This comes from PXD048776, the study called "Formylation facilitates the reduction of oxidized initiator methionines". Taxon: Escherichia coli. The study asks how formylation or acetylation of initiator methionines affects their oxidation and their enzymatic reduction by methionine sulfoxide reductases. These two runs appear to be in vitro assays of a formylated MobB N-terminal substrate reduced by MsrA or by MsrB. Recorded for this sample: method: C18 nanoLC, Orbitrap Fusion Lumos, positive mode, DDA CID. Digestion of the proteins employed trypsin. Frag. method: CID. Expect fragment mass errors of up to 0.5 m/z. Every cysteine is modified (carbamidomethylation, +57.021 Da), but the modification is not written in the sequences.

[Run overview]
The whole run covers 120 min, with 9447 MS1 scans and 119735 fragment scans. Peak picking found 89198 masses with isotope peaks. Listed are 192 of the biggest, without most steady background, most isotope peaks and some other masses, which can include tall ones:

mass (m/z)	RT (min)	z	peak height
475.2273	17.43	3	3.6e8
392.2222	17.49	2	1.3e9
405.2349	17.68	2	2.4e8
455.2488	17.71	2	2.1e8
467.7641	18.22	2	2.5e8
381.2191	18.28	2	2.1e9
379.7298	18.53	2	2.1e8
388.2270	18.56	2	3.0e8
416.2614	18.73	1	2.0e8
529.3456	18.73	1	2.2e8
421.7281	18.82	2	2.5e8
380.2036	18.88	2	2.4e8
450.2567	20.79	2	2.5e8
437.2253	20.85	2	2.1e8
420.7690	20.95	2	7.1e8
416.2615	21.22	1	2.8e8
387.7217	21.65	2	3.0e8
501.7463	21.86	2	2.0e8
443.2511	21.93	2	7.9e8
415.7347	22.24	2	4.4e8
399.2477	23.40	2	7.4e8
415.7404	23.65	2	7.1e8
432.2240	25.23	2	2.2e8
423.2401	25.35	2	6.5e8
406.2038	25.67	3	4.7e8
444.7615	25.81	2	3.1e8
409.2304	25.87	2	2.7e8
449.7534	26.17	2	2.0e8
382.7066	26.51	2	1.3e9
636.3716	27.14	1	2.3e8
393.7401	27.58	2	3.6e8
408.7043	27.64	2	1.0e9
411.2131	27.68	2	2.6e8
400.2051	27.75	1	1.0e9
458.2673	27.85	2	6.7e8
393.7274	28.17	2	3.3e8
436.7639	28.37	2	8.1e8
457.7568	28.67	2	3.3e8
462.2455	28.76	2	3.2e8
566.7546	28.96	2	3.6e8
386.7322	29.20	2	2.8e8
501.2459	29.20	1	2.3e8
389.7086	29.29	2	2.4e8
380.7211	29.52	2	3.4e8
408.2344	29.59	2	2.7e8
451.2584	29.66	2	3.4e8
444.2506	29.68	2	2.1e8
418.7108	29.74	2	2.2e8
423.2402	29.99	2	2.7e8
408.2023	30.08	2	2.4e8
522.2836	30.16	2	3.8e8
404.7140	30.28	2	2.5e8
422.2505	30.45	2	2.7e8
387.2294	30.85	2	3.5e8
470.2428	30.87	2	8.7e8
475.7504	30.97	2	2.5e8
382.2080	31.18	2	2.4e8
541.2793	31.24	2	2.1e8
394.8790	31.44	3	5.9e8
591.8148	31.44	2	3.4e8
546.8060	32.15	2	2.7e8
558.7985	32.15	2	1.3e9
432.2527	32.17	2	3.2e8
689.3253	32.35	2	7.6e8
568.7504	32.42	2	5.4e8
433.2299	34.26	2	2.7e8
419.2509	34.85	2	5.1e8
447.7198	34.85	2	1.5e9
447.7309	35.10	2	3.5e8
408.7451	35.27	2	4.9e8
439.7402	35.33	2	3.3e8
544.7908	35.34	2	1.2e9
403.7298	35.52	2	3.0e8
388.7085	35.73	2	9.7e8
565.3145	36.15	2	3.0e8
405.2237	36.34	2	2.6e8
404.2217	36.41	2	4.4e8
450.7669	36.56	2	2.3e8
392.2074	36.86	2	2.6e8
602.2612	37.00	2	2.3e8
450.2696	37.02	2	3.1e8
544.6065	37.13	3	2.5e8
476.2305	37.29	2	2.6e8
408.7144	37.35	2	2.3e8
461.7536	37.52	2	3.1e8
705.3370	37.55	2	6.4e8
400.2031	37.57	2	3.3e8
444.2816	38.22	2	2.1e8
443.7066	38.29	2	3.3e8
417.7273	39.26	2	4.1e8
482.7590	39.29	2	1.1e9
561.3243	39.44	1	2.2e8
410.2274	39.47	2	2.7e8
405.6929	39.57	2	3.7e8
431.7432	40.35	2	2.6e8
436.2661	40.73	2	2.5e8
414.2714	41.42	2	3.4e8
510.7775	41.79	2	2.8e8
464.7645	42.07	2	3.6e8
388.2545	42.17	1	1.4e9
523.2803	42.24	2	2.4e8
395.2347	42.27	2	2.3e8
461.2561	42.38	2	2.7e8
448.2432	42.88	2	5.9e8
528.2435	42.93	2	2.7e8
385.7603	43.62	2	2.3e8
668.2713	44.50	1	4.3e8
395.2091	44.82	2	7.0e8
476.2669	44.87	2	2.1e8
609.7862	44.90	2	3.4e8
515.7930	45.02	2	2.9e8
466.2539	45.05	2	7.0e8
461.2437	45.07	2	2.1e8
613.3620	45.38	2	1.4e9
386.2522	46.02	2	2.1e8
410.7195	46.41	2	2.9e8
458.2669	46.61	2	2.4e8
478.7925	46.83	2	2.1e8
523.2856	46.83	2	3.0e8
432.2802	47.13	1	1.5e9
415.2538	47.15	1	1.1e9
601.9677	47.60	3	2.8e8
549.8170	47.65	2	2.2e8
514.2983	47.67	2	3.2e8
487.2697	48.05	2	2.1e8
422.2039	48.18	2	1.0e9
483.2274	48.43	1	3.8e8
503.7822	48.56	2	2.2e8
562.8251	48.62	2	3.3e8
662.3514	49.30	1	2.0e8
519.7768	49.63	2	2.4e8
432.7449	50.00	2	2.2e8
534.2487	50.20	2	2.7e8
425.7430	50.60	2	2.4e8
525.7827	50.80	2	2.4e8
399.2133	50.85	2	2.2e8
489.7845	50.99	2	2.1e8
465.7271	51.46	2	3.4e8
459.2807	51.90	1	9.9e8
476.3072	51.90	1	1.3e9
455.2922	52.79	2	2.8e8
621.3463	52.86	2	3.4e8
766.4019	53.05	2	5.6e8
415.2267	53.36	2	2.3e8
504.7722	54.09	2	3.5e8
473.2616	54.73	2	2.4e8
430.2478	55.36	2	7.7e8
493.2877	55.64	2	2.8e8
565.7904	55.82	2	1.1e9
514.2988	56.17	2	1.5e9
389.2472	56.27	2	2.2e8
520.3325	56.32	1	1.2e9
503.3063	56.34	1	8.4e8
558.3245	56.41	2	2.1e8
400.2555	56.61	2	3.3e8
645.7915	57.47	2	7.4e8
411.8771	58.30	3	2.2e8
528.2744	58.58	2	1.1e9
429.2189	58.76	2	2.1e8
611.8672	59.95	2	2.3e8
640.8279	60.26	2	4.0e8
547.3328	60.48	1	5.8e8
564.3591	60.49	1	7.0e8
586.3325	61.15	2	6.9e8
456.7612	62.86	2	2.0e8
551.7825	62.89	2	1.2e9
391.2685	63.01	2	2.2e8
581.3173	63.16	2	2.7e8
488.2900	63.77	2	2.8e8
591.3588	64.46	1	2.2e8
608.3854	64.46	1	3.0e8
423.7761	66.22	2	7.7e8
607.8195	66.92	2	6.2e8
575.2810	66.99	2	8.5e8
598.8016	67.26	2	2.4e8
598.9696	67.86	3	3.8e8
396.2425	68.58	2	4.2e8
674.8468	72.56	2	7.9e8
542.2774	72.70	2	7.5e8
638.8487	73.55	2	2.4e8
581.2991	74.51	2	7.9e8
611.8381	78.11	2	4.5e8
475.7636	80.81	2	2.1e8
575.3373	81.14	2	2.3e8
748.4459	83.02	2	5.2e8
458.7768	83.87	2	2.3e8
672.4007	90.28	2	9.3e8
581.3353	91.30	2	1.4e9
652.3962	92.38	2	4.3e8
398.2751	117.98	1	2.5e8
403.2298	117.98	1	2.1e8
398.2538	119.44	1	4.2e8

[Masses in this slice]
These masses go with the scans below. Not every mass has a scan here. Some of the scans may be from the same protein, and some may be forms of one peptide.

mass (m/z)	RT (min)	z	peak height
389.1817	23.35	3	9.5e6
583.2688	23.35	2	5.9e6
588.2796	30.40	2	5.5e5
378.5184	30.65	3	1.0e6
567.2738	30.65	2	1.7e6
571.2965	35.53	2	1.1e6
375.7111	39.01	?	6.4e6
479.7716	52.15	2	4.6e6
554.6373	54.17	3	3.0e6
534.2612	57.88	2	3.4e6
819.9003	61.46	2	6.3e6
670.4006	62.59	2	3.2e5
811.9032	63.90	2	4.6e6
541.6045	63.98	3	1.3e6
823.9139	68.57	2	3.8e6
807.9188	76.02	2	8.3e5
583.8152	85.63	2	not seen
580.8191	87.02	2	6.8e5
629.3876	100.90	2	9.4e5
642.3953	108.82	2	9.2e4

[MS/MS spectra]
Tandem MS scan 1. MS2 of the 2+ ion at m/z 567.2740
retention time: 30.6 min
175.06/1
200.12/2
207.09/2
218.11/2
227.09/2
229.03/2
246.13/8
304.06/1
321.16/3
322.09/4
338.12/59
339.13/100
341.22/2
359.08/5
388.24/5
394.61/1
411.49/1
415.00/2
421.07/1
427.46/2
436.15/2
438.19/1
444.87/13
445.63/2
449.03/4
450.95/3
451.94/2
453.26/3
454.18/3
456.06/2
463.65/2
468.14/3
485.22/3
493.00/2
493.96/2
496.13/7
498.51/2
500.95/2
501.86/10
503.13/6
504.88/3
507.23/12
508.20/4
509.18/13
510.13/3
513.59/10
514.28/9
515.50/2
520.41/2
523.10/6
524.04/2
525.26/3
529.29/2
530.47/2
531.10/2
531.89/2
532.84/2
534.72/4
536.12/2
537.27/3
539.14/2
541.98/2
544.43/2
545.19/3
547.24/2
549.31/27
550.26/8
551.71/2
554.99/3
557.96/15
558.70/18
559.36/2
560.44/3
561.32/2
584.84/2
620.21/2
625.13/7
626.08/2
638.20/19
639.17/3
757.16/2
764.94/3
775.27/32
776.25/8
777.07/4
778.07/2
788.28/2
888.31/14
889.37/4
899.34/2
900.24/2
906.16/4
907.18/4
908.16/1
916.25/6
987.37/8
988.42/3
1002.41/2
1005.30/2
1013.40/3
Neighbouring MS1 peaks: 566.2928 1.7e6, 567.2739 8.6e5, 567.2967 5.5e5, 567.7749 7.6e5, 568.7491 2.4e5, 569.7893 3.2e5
Hits:
#1 MNLHEYQAK 0.99
What each peak is: 218.11 = y2+, 509.18 = y4+, 638.20 = y5+, 775.27 = y6+, 888.31 = y7+, 444.87 = y7++, 1002.41 = y8+, 501.86 = y8++, 246.13 = b2+, 359.08 = b3+, 496.13 = b4+, 625.13 = b5+, 788.28 = b6+, 916.25 = b7+, 987.37 = b8+, 620.21 = y5-H2O+, 899.34 = b7-NH3+, 468.14 = a4+, 557.96 = precursor-H2O++, 510.13 = y4+ iso1, 626.08 = b5+ iso1, 639.17 = y5+ iso1, 776.25 = y6+ iso1, 889.37 = y7+ iso1, 900.24 = b7-NH3+ iso1, 988.42 = b8+ iso1

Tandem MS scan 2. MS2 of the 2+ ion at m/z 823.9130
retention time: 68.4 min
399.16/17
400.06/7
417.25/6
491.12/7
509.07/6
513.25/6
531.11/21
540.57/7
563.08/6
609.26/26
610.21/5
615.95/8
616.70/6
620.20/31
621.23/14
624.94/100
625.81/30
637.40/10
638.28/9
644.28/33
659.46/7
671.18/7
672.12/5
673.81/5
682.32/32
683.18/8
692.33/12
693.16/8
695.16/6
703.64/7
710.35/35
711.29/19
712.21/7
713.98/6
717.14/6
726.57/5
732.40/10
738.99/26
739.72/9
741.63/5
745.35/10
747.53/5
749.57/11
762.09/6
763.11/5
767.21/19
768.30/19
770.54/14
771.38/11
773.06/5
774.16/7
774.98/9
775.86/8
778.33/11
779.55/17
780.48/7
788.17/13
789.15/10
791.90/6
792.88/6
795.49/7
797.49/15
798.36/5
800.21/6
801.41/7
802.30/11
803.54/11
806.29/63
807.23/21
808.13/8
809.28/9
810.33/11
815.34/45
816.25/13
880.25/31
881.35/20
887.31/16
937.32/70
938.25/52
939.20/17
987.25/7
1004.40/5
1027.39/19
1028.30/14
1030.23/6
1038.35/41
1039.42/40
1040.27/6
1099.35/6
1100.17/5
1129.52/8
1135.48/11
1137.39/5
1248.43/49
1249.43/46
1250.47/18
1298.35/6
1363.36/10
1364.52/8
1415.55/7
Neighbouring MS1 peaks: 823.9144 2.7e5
Hits:
#1 VALDPLTGP(ox)M(ox)PYQGR 0.70
What each peak is: 620.20 = y5+, 767.21 = y6+, 880.25 = y7+, 937.32 = y8+, 1038.35 = y9+, 1248.43 = y11+, 624.94 = y11++, 682.32 = y12++, 738.99 = y13++, 399.16 = b4+, 609.26 = b6+, 710.35 = b7+, 1027.39 = b10+, 1415.55 = b13+, 692.33 = b7-H2O+, 815.34 = precursor-H2O++, 610.21 = b6+ iso1, 621.23 = y5+ iso1, 711.29 = b7+ iso1, 881.35 = y7+ iso1, 938.25 = y8+ iso1, 1028.30 = b10+ iso1, 1249.43 = y11+ iso1

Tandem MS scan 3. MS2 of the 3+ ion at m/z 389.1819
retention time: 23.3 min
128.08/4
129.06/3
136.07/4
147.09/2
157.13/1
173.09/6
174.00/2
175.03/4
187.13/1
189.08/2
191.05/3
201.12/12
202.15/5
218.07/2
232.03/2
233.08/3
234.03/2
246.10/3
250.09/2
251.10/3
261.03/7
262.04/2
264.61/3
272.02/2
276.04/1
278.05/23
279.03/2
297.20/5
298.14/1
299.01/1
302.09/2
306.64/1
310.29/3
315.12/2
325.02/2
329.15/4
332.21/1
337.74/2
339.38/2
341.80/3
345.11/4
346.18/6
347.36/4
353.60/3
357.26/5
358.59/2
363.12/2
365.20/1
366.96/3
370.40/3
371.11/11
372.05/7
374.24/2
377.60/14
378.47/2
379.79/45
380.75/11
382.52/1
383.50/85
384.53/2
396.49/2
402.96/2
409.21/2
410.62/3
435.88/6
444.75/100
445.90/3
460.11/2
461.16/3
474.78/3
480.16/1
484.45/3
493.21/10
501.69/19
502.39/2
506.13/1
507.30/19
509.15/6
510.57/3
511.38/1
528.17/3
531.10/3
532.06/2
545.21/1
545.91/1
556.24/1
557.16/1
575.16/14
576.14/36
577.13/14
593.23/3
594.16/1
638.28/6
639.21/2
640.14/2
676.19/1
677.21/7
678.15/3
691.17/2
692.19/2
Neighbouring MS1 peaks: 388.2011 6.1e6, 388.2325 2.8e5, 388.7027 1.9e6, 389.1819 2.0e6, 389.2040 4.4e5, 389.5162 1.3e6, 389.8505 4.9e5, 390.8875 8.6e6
Compared with scan 1, the neutral mass is about 31.99 Da heavier. Shared peaks include that scan's y2+, y4+, y5+ and y7++. Moved by the same mass: scan 1's b2+ to 278.05, b4+ to 528.17.
Hits:
#1 M(diox)NLHEYQAK 0.90
What each peak is: 218.07 = y2+, 346.18 = y3+, 509.15 = y4+, 638.28 = y5+, 444.75 = y7++, 278.05 = b2+, 528.17 = b4+, 201.12 = y2-NH3+, 493.21 = y8-NH3++ or y8-H2O++, 383.50 = precursor-H2O+++

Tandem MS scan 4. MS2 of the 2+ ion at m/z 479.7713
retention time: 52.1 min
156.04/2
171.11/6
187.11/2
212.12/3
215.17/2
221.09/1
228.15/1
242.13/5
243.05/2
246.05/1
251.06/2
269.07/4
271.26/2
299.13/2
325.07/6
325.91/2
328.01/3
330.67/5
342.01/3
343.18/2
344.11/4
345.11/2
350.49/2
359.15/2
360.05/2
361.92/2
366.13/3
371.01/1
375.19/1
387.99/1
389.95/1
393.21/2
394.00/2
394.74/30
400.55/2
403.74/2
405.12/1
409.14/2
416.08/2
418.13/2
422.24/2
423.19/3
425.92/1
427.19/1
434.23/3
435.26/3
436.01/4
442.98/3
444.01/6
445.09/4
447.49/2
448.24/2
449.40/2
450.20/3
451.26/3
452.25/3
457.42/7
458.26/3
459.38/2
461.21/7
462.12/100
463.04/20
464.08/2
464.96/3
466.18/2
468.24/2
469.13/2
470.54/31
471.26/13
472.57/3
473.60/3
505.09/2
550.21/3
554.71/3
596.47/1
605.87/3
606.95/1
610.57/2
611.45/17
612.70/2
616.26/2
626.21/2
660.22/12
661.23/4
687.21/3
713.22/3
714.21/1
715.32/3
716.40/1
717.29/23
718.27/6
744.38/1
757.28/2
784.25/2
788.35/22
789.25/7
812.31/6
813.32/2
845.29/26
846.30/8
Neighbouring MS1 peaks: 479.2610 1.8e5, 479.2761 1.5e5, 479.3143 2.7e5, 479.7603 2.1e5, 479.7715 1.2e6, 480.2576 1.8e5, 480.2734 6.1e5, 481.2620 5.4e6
Hits:
#1 IGAGPW(diox)VVK 0.85
What each peak is: 660.22 = y5+, 717.29 = y6+, 788.35 = y7+, 394.74 = y7++, 845.29 = y8+, 171.11 = b2+, 242.13 = b3+, 299.13 = b4+, 713.22 = b7+, 812.31 = b8+, 470.54 = precursor-H2O++, 661.23 = y5+ iso1, 714.21 = b7+ iso1, 718.27 = y6+ iso1, 789.25 = y7+ iso1, 813.32 = b8+ iso1, 846.30 = y8+ iso1

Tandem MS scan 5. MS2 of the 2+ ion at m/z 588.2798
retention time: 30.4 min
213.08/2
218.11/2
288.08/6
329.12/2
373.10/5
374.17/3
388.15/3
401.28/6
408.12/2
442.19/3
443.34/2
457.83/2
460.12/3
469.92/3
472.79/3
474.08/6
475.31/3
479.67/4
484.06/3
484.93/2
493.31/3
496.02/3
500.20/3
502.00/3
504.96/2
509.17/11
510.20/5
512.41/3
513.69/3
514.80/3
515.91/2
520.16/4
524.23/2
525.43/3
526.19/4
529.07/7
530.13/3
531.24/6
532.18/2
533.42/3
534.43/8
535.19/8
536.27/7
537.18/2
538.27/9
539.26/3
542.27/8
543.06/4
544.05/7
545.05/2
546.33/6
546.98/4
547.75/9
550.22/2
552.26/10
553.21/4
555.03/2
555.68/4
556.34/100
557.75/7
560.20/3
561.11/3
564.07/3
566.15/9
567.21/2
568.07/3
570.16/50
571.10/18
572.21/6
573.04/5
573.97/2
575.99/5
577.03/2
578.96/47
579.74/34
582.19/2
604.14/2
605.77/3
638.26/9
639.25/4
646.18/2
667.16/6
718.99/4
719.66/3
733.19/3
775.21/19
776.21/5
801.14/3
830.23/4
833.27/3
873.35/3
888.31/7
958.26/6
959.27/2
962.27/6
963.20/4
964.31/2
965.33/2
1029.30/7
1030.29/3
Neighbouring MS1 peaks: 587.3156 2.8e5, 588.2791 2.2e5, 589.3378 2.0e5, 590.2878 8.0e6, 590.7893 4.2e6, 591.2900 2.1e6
Relative to scan 1, this peptide measures about 42.01 Da heavier. Shared peaks include that scan's y2+, y4+, y5+, y6+ and y7+. Moved by the same mass: that scan's b2+ to 288.08, b4+ to 538.27, b5+ to 667.16, b6+ to 830.23, b7+ to 958.26.
Hits:
#1 (ac)-MNLHEYQAK 0.99
What each peak is: 218.11 = y2+, 509.17 = y4+, 638.26 = y5+, 775.21 = y6+, 888.31 = y7+, 288.08 = b2+, 538.27 = b4+, 667.16 = b5+, 830.23 = b6+, 958.26 = b7+, 1029.30 = b8+, 329.12 = y3-NH3+, 520.16 = b4-H2O+, 373.10 = a3+, 578.96 = precursor-H2O++, 510.20 = y4+ iso1, 539.26 = b4+ iso1, 639.25 = y5+ iso1, 776.21 = y6+ iso1, 959.27 = b7+ iso1, 1030.29 = b8+ iso1

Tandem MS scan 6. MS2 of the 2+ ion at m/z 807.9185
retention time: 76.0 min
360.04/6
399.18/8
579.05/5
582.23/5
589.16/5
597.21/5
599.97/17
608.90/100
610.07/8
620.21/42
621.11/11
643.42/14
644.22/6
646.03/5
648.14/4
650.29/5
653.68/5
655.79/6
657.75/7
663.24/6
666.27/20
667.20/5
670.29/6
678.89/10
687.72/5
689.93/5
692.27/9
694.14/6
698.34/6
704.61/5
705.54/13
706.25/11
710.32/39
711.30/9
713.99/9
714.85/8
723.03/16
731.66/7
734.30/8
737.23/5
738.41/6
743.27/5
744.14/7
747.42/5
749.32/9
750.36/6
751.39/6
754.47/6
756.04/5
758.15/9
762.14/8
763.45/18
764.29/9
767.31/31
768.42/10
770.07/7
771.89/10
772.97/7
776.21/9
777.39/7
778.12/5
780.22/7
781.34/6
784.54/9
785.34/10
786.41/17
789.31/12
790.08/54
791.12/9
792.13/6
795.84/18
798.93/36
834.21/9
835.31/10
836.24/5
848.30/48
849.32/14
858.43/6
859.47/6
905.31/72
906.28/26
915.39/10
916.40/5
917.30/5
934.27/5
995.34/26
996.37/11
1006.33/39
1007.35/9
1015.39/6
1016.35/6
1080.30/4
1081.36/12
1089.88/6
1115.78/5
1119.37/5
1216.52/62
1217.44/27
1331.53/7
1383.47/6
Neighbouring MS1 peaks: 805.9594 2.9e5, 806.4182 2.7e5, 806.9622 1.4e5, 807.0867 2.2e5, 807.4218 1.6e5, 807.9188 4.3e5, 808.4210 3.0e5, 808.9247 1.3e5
Hits:
#1 VALDPLTGPMPYQGR 0.99
What each peak is: 360.04 = y3+, 620.21 = y5+, 848.30 = y7+, 905.31 = y8+, 1006.33 = y9+, 1119.37 = y10+, 1216.52 = y11+, 608.90 = y11++, 1331.53 = y12+, 666.27 = y12++, 723.03 = y13++, 399.18 = b4+, 710.32 = b7+, 767.31 = b8+, 995.34 = b10+, 734.30 = y6-NH3+, 692.27 = b7-H2O+, 749.32 = b8-H2O+, 798.93 = precursor-H2O++, 621.11 = y5+ iso1, 711.30 = b7+ iso1, 768.42 = b8+ iso1, 849.32 = y7+ iso1, 906.28 = y8+ iso1, 996.37 = b10+ iso1, 1007.35 = y9+ iso1, 1217.44 = y11+ iso1

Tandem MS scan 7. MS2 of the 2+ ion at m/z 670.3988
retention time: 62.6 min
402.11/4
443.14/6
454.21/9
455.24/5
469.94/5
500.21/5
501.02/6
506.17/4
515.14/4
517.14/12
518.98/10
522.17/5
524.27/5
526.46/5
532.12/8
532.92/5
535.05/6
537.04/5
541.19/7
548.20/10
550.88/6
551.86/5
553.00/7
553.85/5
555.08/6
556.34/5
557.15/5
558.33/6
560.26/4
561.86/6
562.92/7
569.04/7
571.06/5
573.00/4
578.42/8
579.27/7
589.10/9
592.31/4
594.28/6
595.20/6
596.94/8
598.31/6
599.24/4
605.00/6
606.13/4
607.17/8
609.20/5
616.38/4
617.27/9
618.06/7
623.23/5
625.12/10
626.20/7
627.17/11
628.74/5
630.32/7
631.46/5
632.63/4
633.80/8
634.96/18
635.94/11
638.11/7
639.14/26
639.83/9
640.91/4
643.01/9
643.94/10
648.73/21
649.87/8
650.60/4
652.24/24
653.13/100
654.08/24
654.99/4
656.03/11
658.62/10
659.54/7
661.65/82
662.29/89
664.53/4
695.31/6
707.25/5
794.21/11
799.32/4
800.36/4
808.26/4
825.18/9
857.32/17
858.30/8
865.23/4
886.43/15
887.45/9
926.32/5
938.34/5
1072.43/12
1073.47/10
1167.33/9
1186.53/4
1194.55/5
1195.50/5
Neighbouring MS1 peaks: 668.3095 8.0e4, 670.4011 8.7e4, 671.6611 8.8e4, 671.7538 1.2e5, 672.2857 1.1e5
Hits:
#1 (+26)-KLADSGLNIIAAK 0.35
What each peak is: 402.11 = y4+, 515.14 = y5+, 799.32 = y8+, 886.43 = y9+, 1072.43 = y11+, 454.21 = b4+, 541.19 = b5+, 598.31 = b6+, 825.18 = b8+, 938.34 = b9+, 524.27 = b5-NH3+, 808.26 = b8-NH3+, 661.65 = precursor-H2O++, 662.29 = precursor-NH3++, 887.45 = y9+ iso1, 1073.47 = y11+ iso1

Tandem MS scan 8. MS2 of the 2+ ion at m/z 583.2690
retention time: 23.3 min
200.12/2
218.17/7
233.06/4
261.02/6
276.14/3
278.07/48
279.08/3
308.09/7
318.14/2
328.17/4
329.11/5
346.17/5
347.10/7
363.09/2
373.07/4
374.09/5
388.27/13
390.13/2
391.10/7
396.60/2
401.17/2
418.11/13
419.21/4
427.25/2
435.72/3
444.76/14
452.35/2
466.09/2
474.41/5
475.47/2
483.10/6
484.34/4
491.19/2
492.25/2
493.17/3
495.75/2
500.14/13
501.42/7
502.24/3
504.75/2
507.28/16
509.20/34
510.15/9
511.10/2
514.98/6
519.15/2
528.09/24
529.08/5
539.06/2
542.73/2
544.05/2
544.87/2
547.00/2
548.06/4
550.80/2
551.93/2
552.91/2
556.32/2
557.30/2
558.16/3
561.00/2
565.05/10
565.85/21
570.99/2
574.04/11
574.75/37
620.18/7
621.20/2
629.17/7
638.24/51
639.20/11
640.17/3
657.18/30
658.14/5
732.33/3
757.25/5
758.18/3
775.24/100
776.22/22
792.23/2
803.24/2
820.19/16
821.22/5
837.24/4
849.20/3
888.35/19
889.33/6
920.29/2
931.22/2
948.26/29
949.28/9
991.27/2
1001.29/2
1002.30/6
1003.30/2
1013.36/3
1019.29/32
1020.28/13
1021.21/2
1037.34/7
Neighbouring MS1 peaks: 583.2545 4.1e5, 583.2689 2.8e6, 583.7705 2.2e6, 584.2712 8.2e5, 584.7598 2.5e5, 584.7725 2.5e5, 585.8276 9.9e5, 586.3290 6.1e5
The same neutral mass as scan 3, at another charge and at about the same time. Shared peaks include that scan's b2+, b4+, y2+, y3+, y4+, y5+ and y7++.
Hits:
#1 M(diox)NLHEYQAK 0.90
What each peak is: 218.17 = y2+, 346.17 = y3+, 509.20 = y4+, 638.24 = y5+, 775.24 = y6+, 388.27 = y6++, 888.35 = y7+, 444.76 = y7++, 278.07 = b2+, 391.10 = b3+, 528.09 = b4+, 657.18 = b5+, 820.19 = b6+, 948.26 = b7+, 1019.29 = b8+, 328.17 = y3-H2O+, 491.19 = y4-H2O+, 620.18 = y5-H2O+, 757.25 = y6-H2O+, 261.02 = b2-NH3+, 373.07 = b3-H2O+, 374.09 = b3-NH3+, 931.22 = b7-NH3+, 1001.29 = b8-H2O+, 363.09 = a3+, 500.14 = a4+, 629.17 = a5+, 792.23 = a6+, 574.04 = precursor-H2O++, 529.08 = b4+ iso1, 658.14 = b5+ iso1, 776.22 = y6+ iso1, 821.22 = b6+ iso1, 889.33 = y7+ iso1, 949.28 = b7+ iso1, 1020.28 = b8+ iso1

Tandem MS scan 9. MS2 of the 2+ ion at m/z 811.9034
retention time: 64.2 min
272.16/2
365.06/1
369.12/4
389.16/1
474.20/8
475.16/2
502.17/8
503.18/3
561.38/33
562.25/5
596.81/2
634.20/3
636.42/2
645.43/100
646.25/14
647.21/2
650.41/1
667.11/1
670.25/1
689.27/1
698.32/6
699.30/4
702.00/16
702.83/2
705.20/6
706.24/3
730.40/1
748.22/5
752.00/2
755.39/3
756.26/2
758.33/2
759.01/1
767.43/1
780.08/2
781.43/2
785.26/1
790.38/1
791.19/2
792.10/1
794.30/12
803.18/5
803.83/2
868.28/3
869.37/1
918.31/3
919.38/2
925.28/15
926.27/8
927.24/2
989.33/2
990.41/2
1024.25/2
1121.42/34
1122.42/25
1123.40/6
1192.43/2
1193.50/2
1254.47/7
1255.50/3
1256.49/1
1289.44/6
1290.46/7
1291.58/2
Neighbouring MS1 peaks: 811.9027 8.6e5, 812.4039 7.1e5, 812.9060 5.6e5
Hits:
#1 YGLPAPVGYACTTPR 0.99
What each peak is: 634.20 = y5+, 705.20 = y6+, 868.28 = y7+, 925.28 = y8+, 1121.42 = y10+, 561.38 = y10++, 1192.43 = y11+, 1289.44 = y12+, 645.43 = y12++, 702.00 = y13++, 502.17 = b5+, 698.32 = b7+, 755.39 = b8+, 918.31 = b9+, 989.33 = b10+, 503.18 = b5+ iso1, 706.24 = y6+ iso1, 756.26 = b8+ iso1, 869.37 = y7+ iso1, 919.38 = b9+ iso1, 926.27 = y8+ iso1, 990.41 = b10+ iso1, 1122.42 = y10+ iso1, 1193.50 = y11+ iso1

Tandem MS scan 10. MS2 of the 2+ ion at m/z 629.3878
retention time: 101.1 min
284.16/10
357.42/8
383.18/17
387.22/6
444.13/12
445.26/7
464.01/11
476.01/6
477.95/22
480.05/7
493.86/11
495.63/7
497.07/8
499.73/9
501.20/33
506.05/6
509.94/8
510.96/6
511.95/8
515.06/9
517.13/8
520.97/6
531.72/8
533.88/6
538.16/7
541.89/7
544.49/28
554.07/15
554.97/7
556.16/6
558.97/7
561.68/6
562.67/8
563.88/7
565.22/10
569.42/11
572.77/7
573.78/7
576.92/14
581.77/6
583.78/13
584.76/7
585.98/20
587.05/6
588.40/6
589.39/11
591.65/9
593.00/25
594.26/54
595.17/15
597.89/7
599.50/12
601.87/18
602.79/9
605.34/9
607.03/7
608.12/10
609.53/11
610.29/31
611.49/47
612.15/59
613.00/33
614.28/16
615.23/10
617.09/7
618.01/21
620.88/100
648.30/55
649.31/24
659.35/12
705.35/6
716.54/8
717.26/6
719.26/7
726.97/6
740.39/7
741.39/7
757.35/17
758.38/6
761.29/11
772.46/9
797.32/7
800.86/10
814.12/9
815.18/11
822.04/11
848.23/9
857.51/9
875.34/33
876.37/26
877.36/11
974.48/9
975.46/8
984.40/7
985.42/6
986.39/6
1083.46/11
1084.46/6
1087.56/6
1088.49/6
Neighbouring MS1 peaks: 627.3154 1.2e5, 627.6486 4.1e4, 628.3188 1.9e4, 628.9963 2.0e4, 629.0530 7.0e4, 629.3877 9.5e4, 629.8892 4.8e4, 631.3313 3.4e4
Hits:
#1 AVLVNIFGGIVR 0.99
What each peak is: 387.22 = y3+, 444.13 = y4+, 501.20 = y5+, 648.30 = y6+, 761.29 = y7+, 875.34 = y8+, 974.48 = y9+, 1087.56 = y10+, 544.49 = y10++, 594.26 = y11++, 284.16 = b3+, 383.18 = b4+, 497.07 = b5+, 610.29 = b6+, 757.35 = b7+, 984.40 = b10+, 740.39 = b7-NH3+, 797.32 = b8-NH3+, 649.31 = y6+ iso1, 758.38 = b7+ iso1

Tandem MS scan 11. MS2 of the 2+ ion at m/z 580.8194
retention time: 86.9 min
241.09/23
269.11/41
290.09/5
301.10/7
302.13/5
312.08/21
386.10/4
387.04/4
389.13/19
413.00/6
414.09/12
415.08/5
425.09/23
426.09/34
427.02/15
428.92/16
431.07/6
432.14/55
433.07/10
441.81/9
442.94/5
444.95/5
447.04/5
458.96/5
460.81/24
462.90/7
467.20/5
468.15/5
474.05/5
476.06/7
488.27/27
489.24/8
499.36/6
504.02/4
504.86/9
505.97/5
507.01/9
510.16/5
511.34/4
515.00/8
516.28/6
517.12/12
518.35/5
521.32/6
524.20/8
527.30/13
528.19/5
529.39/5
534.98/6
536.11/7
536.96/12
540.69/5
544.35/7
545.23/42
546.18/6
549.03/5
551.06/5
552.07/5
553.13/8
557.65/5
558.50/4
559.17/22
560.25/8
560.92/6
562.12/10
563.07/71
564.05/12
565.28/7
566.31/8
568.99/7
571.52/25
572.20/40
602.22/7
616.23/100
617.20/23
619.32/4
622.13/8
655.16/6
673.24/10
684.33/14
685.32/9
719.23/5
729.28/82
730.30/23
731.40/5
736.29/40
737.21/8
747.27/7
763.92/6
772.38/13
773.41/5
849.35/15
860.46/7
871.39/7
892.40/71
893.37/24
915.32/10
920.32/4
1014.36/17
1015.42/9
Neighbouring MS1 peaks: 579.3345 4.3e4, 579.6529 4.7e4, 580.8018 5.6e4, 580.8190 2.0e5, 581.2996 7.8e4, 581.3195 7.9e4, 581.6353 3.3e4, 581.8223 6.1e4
Hits:
#1 (+26)-ELYLGAVVDR 0.65
What each peak is: 290.09 = y2+, 389.13 = y3+, 488.27 = y4+, 559.17 = y5+, 616.23 = y6+, 729.28 = y7+, 892.40 = y8+, 269.11 = b2+, 432.14 = b3+, 545.23 = b4+, 602.22 = b5+, 673.24 = b6+, 772.38 = b7+, 871.39 = b8+, 414.09 = b3-H2O+, 527.30 = b4-H2O+, 241.09 = a2+, 572.20 = precursor-H2O++, 415.08 = b3-H2O+ iso1, 433.07 = b3+ iso1, 489.24 = y4+ iso1, 546.18 = b4+ iso1, 560.25 = y5+ iso1, 617.20 = y6+ iso1, 730.30 = y7+ iso1, 773.41 = b7+ iso1, 893.37 = y8+ iso1

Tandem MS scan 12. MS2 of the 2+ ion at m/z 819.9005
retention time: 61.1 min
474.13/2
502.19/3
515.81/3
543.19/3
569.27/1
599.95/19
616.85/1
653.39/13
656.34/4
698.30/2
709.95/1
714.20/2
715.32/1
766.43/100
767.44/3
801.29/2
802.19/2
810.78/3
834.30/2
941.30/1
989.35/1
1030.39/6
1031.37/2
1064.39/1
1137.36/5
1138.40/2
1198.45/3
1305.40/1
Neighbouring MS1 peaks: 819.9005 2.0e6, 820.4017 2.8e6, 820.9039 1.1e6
Hits:
#1 YGLPAPVGYACTTP(ox)R 0.30
What each peak is: 1137.36 = y10+, 653.39 = y12++, 502.19 = b5+, 698.30 = b7+, 810.78 = precursor-H2O++, 1138.40 = y10+ iso1

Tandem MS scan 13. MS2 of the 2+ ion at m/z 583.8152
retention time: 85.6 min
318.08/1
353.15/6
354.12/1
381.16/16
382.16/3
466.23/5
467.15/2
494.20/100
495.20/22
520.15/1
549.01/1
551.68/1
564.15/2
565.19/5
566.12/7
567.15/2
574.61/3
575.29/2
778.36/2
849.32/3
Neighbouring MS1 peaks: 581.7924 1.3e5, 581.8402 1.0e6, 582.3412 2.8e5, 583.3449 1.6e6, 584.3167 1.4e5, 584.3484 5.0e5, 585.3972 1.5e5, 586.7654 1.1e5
Hits:
#1 M(ox)GLATIFLER 0.70
What each peak is: 849.32 = y7+, 381.16 = y6-H2O++ or y6-NH3++, 574.61 = precursor-H2O++

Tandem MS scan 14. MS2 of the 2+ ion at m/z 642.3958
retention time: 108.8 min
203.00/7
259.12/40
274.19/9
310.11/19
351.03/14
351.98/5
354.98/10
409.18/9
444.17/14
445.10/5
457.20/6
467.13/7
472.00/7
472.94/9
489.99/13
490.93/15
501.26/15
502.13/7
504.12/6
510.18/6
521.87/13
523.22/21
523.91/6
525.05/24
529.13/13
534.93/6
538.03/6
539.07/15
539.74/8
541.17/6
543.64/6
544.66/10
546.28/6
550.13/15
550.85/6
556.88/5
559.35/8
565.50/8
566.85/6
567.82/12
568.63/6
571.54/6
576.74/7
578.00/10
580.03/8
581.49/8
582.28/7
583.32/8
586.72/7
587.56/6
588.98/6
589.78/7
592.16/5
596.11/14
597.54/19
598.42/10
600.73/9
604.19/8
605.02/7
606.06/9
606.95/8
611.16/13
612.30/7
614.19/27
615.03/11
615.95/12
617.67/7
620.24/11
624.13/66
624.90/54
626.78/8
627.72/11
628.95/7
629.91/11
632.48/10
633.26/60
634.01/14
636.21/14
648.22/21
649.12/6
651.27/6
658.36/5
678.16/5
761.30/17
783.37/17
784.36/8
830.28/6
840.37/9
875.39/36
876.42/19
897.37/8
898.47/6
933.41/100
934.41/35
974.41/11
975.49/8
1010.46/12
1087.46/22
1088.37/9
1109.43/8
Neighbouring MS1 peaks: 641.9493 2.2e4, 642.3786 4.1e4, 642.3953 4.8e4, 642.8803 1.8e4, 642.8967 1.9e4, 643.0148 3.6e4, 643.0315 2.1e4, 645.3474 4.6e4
Relative to scan 10, the neutral mass is about 26.02 Da heavier. The peaks in common include scan 10's y4+, y5+, y6+, y7+, y8+, y9+ and y10+. Shifted by that mass: scan 10's b3+ to 310.11, b4+ to 409.18, b5+ to 523.22, b6+ to 636.21, b7+ to 783.37.
Hits:
#1 (+26)-AVLVNIFGGIVR 0.85
What each peak is: 274.19 = y2+, 444.17 = y4+, 501.26 = y5+, 648.22 = y6+, 761.30 = y7+, 875.39 = y8+, 974.41 = y9+, 1087.46 = y10+, 310.11 = b3+, 409.18 = b4+, 523.22 = b5+, 636.21 = b6+, 783.37 = b7+, 840.37 = b8+, 897.37 = b9+, 1010.46 = b10+, 1109.43 = b11+, 633.26 = precursor-H2O++, 445.10 = y4+ iso1, 502.13 = y5+ iso1, 649.12 = y6+ iso1, 784.36 = b7+ iso1, 876.42 = y8+ iso1, 898.47 = b9+ iso1, 975.49 = y9+ iso1, 1088.37 = y10+ iso1

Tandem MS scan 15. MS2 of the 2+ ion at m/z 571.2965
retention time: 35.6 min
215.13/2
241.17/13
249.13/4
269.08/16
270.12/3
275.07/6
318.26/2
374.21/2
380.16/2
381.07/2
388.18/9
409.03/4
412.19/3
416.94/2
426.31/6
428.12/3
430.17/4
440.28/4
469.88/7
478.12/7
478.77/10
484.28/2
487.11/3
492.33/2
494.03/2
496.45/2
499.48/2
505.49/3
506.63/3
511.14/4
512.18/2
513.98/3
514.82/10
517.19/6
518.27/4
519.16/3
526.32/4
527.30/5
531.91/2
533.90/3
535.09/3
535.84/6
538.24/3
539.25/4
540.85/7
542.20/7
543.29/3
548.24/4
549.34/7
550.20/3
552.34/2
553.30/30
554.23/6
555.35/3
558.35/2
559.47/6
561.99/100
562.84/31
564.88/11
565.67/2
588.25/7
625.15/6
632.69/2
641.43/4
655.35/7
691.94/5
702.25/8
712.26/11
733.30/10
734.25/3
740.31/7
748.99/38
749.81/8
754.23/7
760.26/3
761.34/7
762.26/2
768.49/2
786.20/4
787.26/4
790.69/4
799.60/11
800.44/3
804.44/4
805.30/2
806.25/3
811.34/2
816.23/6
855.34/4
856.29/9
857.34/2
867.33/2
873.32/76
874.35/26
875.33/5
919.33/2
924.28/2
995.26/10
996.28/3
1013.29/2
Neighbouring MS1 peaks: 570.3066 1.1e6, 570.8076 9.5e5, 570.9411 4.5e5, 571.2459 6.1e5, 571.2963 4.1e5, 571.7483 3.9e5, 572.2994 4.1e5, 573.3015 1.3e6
Hits:
#1 (+26)-LEGNNAELGAK 0.85
What each peak is: 275.07 = y3+, 388.18 = y4+, 517.19 = y5+, 588.25 = y6+, 702.25 = y7+, 816.23 = y8+, 873.32 = y9+, 269.08 = b2+, 625.15 = b6+, 754.23 = b7+, 867.33 = b8+, 924.28 = b9+, 995.26 = b10+, 855.34 = y9-H2O+, 856.29 = y9-NH3+, 241.17 = a2+, 412.19 = a4+, 561.99 = precursor-H2O++, 857.34 = y9-NH3+ iso1, 874.35 = y9+ iso1, 996.28 = b10+ iso1

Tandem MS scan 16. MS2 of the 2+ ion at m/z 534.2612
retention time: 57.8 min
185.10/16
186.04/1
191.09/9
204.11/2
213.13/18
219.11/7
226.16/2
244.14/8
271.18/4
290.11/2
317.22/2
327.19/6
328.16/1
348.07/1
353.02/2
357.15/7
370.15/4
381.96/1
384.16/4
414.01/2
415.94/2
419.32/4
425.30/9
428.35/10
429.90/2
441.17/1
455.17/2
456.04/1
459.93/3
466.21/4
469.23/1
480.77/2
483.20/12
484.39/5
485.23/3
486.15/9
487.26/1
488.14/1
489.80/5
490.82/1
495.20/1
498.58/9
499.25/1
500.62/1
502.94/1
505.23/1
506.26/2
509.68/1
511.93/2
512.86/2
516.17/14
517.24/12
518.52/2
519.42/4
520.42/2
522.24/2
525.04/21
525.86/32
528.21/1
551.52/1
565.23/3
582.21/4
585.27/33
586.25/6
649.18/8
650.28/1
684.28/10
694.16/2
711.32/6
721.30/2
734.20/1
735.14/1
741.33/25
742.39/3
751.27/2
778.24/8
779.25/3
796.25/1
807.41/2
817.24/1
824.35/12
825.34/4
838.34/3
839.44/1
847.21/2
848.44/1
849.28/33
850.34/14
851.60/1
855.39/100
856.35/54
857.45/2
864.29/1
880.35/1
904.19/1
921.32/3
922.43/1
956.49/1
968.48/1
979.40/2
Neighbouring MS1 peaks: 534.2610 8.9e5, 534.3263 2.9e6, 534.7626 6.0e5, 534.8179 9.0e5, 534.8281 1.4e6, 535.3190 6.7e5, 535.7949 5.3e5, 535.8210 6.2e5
Hits: no reliable match

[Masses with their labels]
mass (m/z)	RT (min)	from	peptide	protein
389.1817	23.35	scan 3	M(diox)NLHEYQAK	sucC
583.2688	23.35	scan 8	M(diox)NLHEYQAK	sucC
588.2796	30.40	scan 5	(ac)-MNLHEYQAK	sucC
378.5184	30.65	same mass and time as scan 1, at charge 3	MNLHEYQAK	sucC
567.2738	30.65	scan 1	MNLHEYQAK	sucC
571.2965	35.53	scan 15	(+26)-LEGNNAELGAK	sucC
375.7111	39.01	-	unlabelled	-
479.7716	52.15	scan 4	IGAGPW(diox)VVK	sucC
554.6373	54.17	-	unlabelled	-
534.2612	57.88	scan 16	unlabelled	-
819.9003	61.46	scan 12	YGLPAPVGYACTTP(ox)R (only a guess)	sucC, if the peptide is right
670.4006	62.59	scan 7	(+26)-KLADSGLNIIAAK (only a guess)	sucC, if the peptide is right
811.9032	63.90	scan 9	YGLPAPVGYACTTPR	sucC
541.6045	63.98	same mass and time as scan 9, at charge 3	YGLPAPVGYACTTPR	sucC
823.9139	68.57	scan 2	VALDPLTGP(ox)M(ox)PYQGR (uncertain)	sucC, if the peptide is right
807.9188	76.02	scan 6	VALDPLTGPMPYQGR	sucC
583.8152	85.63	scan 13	M(ox)GLATIFLER (uncertain)	sucC, if the peptide is right
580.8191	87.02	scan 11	(+26)-ELYLGAVVDR (uncertain)	sucC, if the peptide is right
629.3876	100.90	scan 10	AVLVNIFGGIVR	sucC
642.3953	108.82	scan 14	(+26)-AVLVNIFGGIVR	sucC

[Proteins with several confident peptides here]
- Scans 1, 3, 4, 5, 6, 8, 9, 10, 14 and 15: 6 peptides of Succinate--CoA ligase [ADP-forming] subunit beta (sucC, P0A838). These scans cover residues 1-9, 15-29, 38-46, 147-161, 313-324 and 349-359 of its 388 residues. Scans 2, 7, 11, 12 and 13 may belong here too.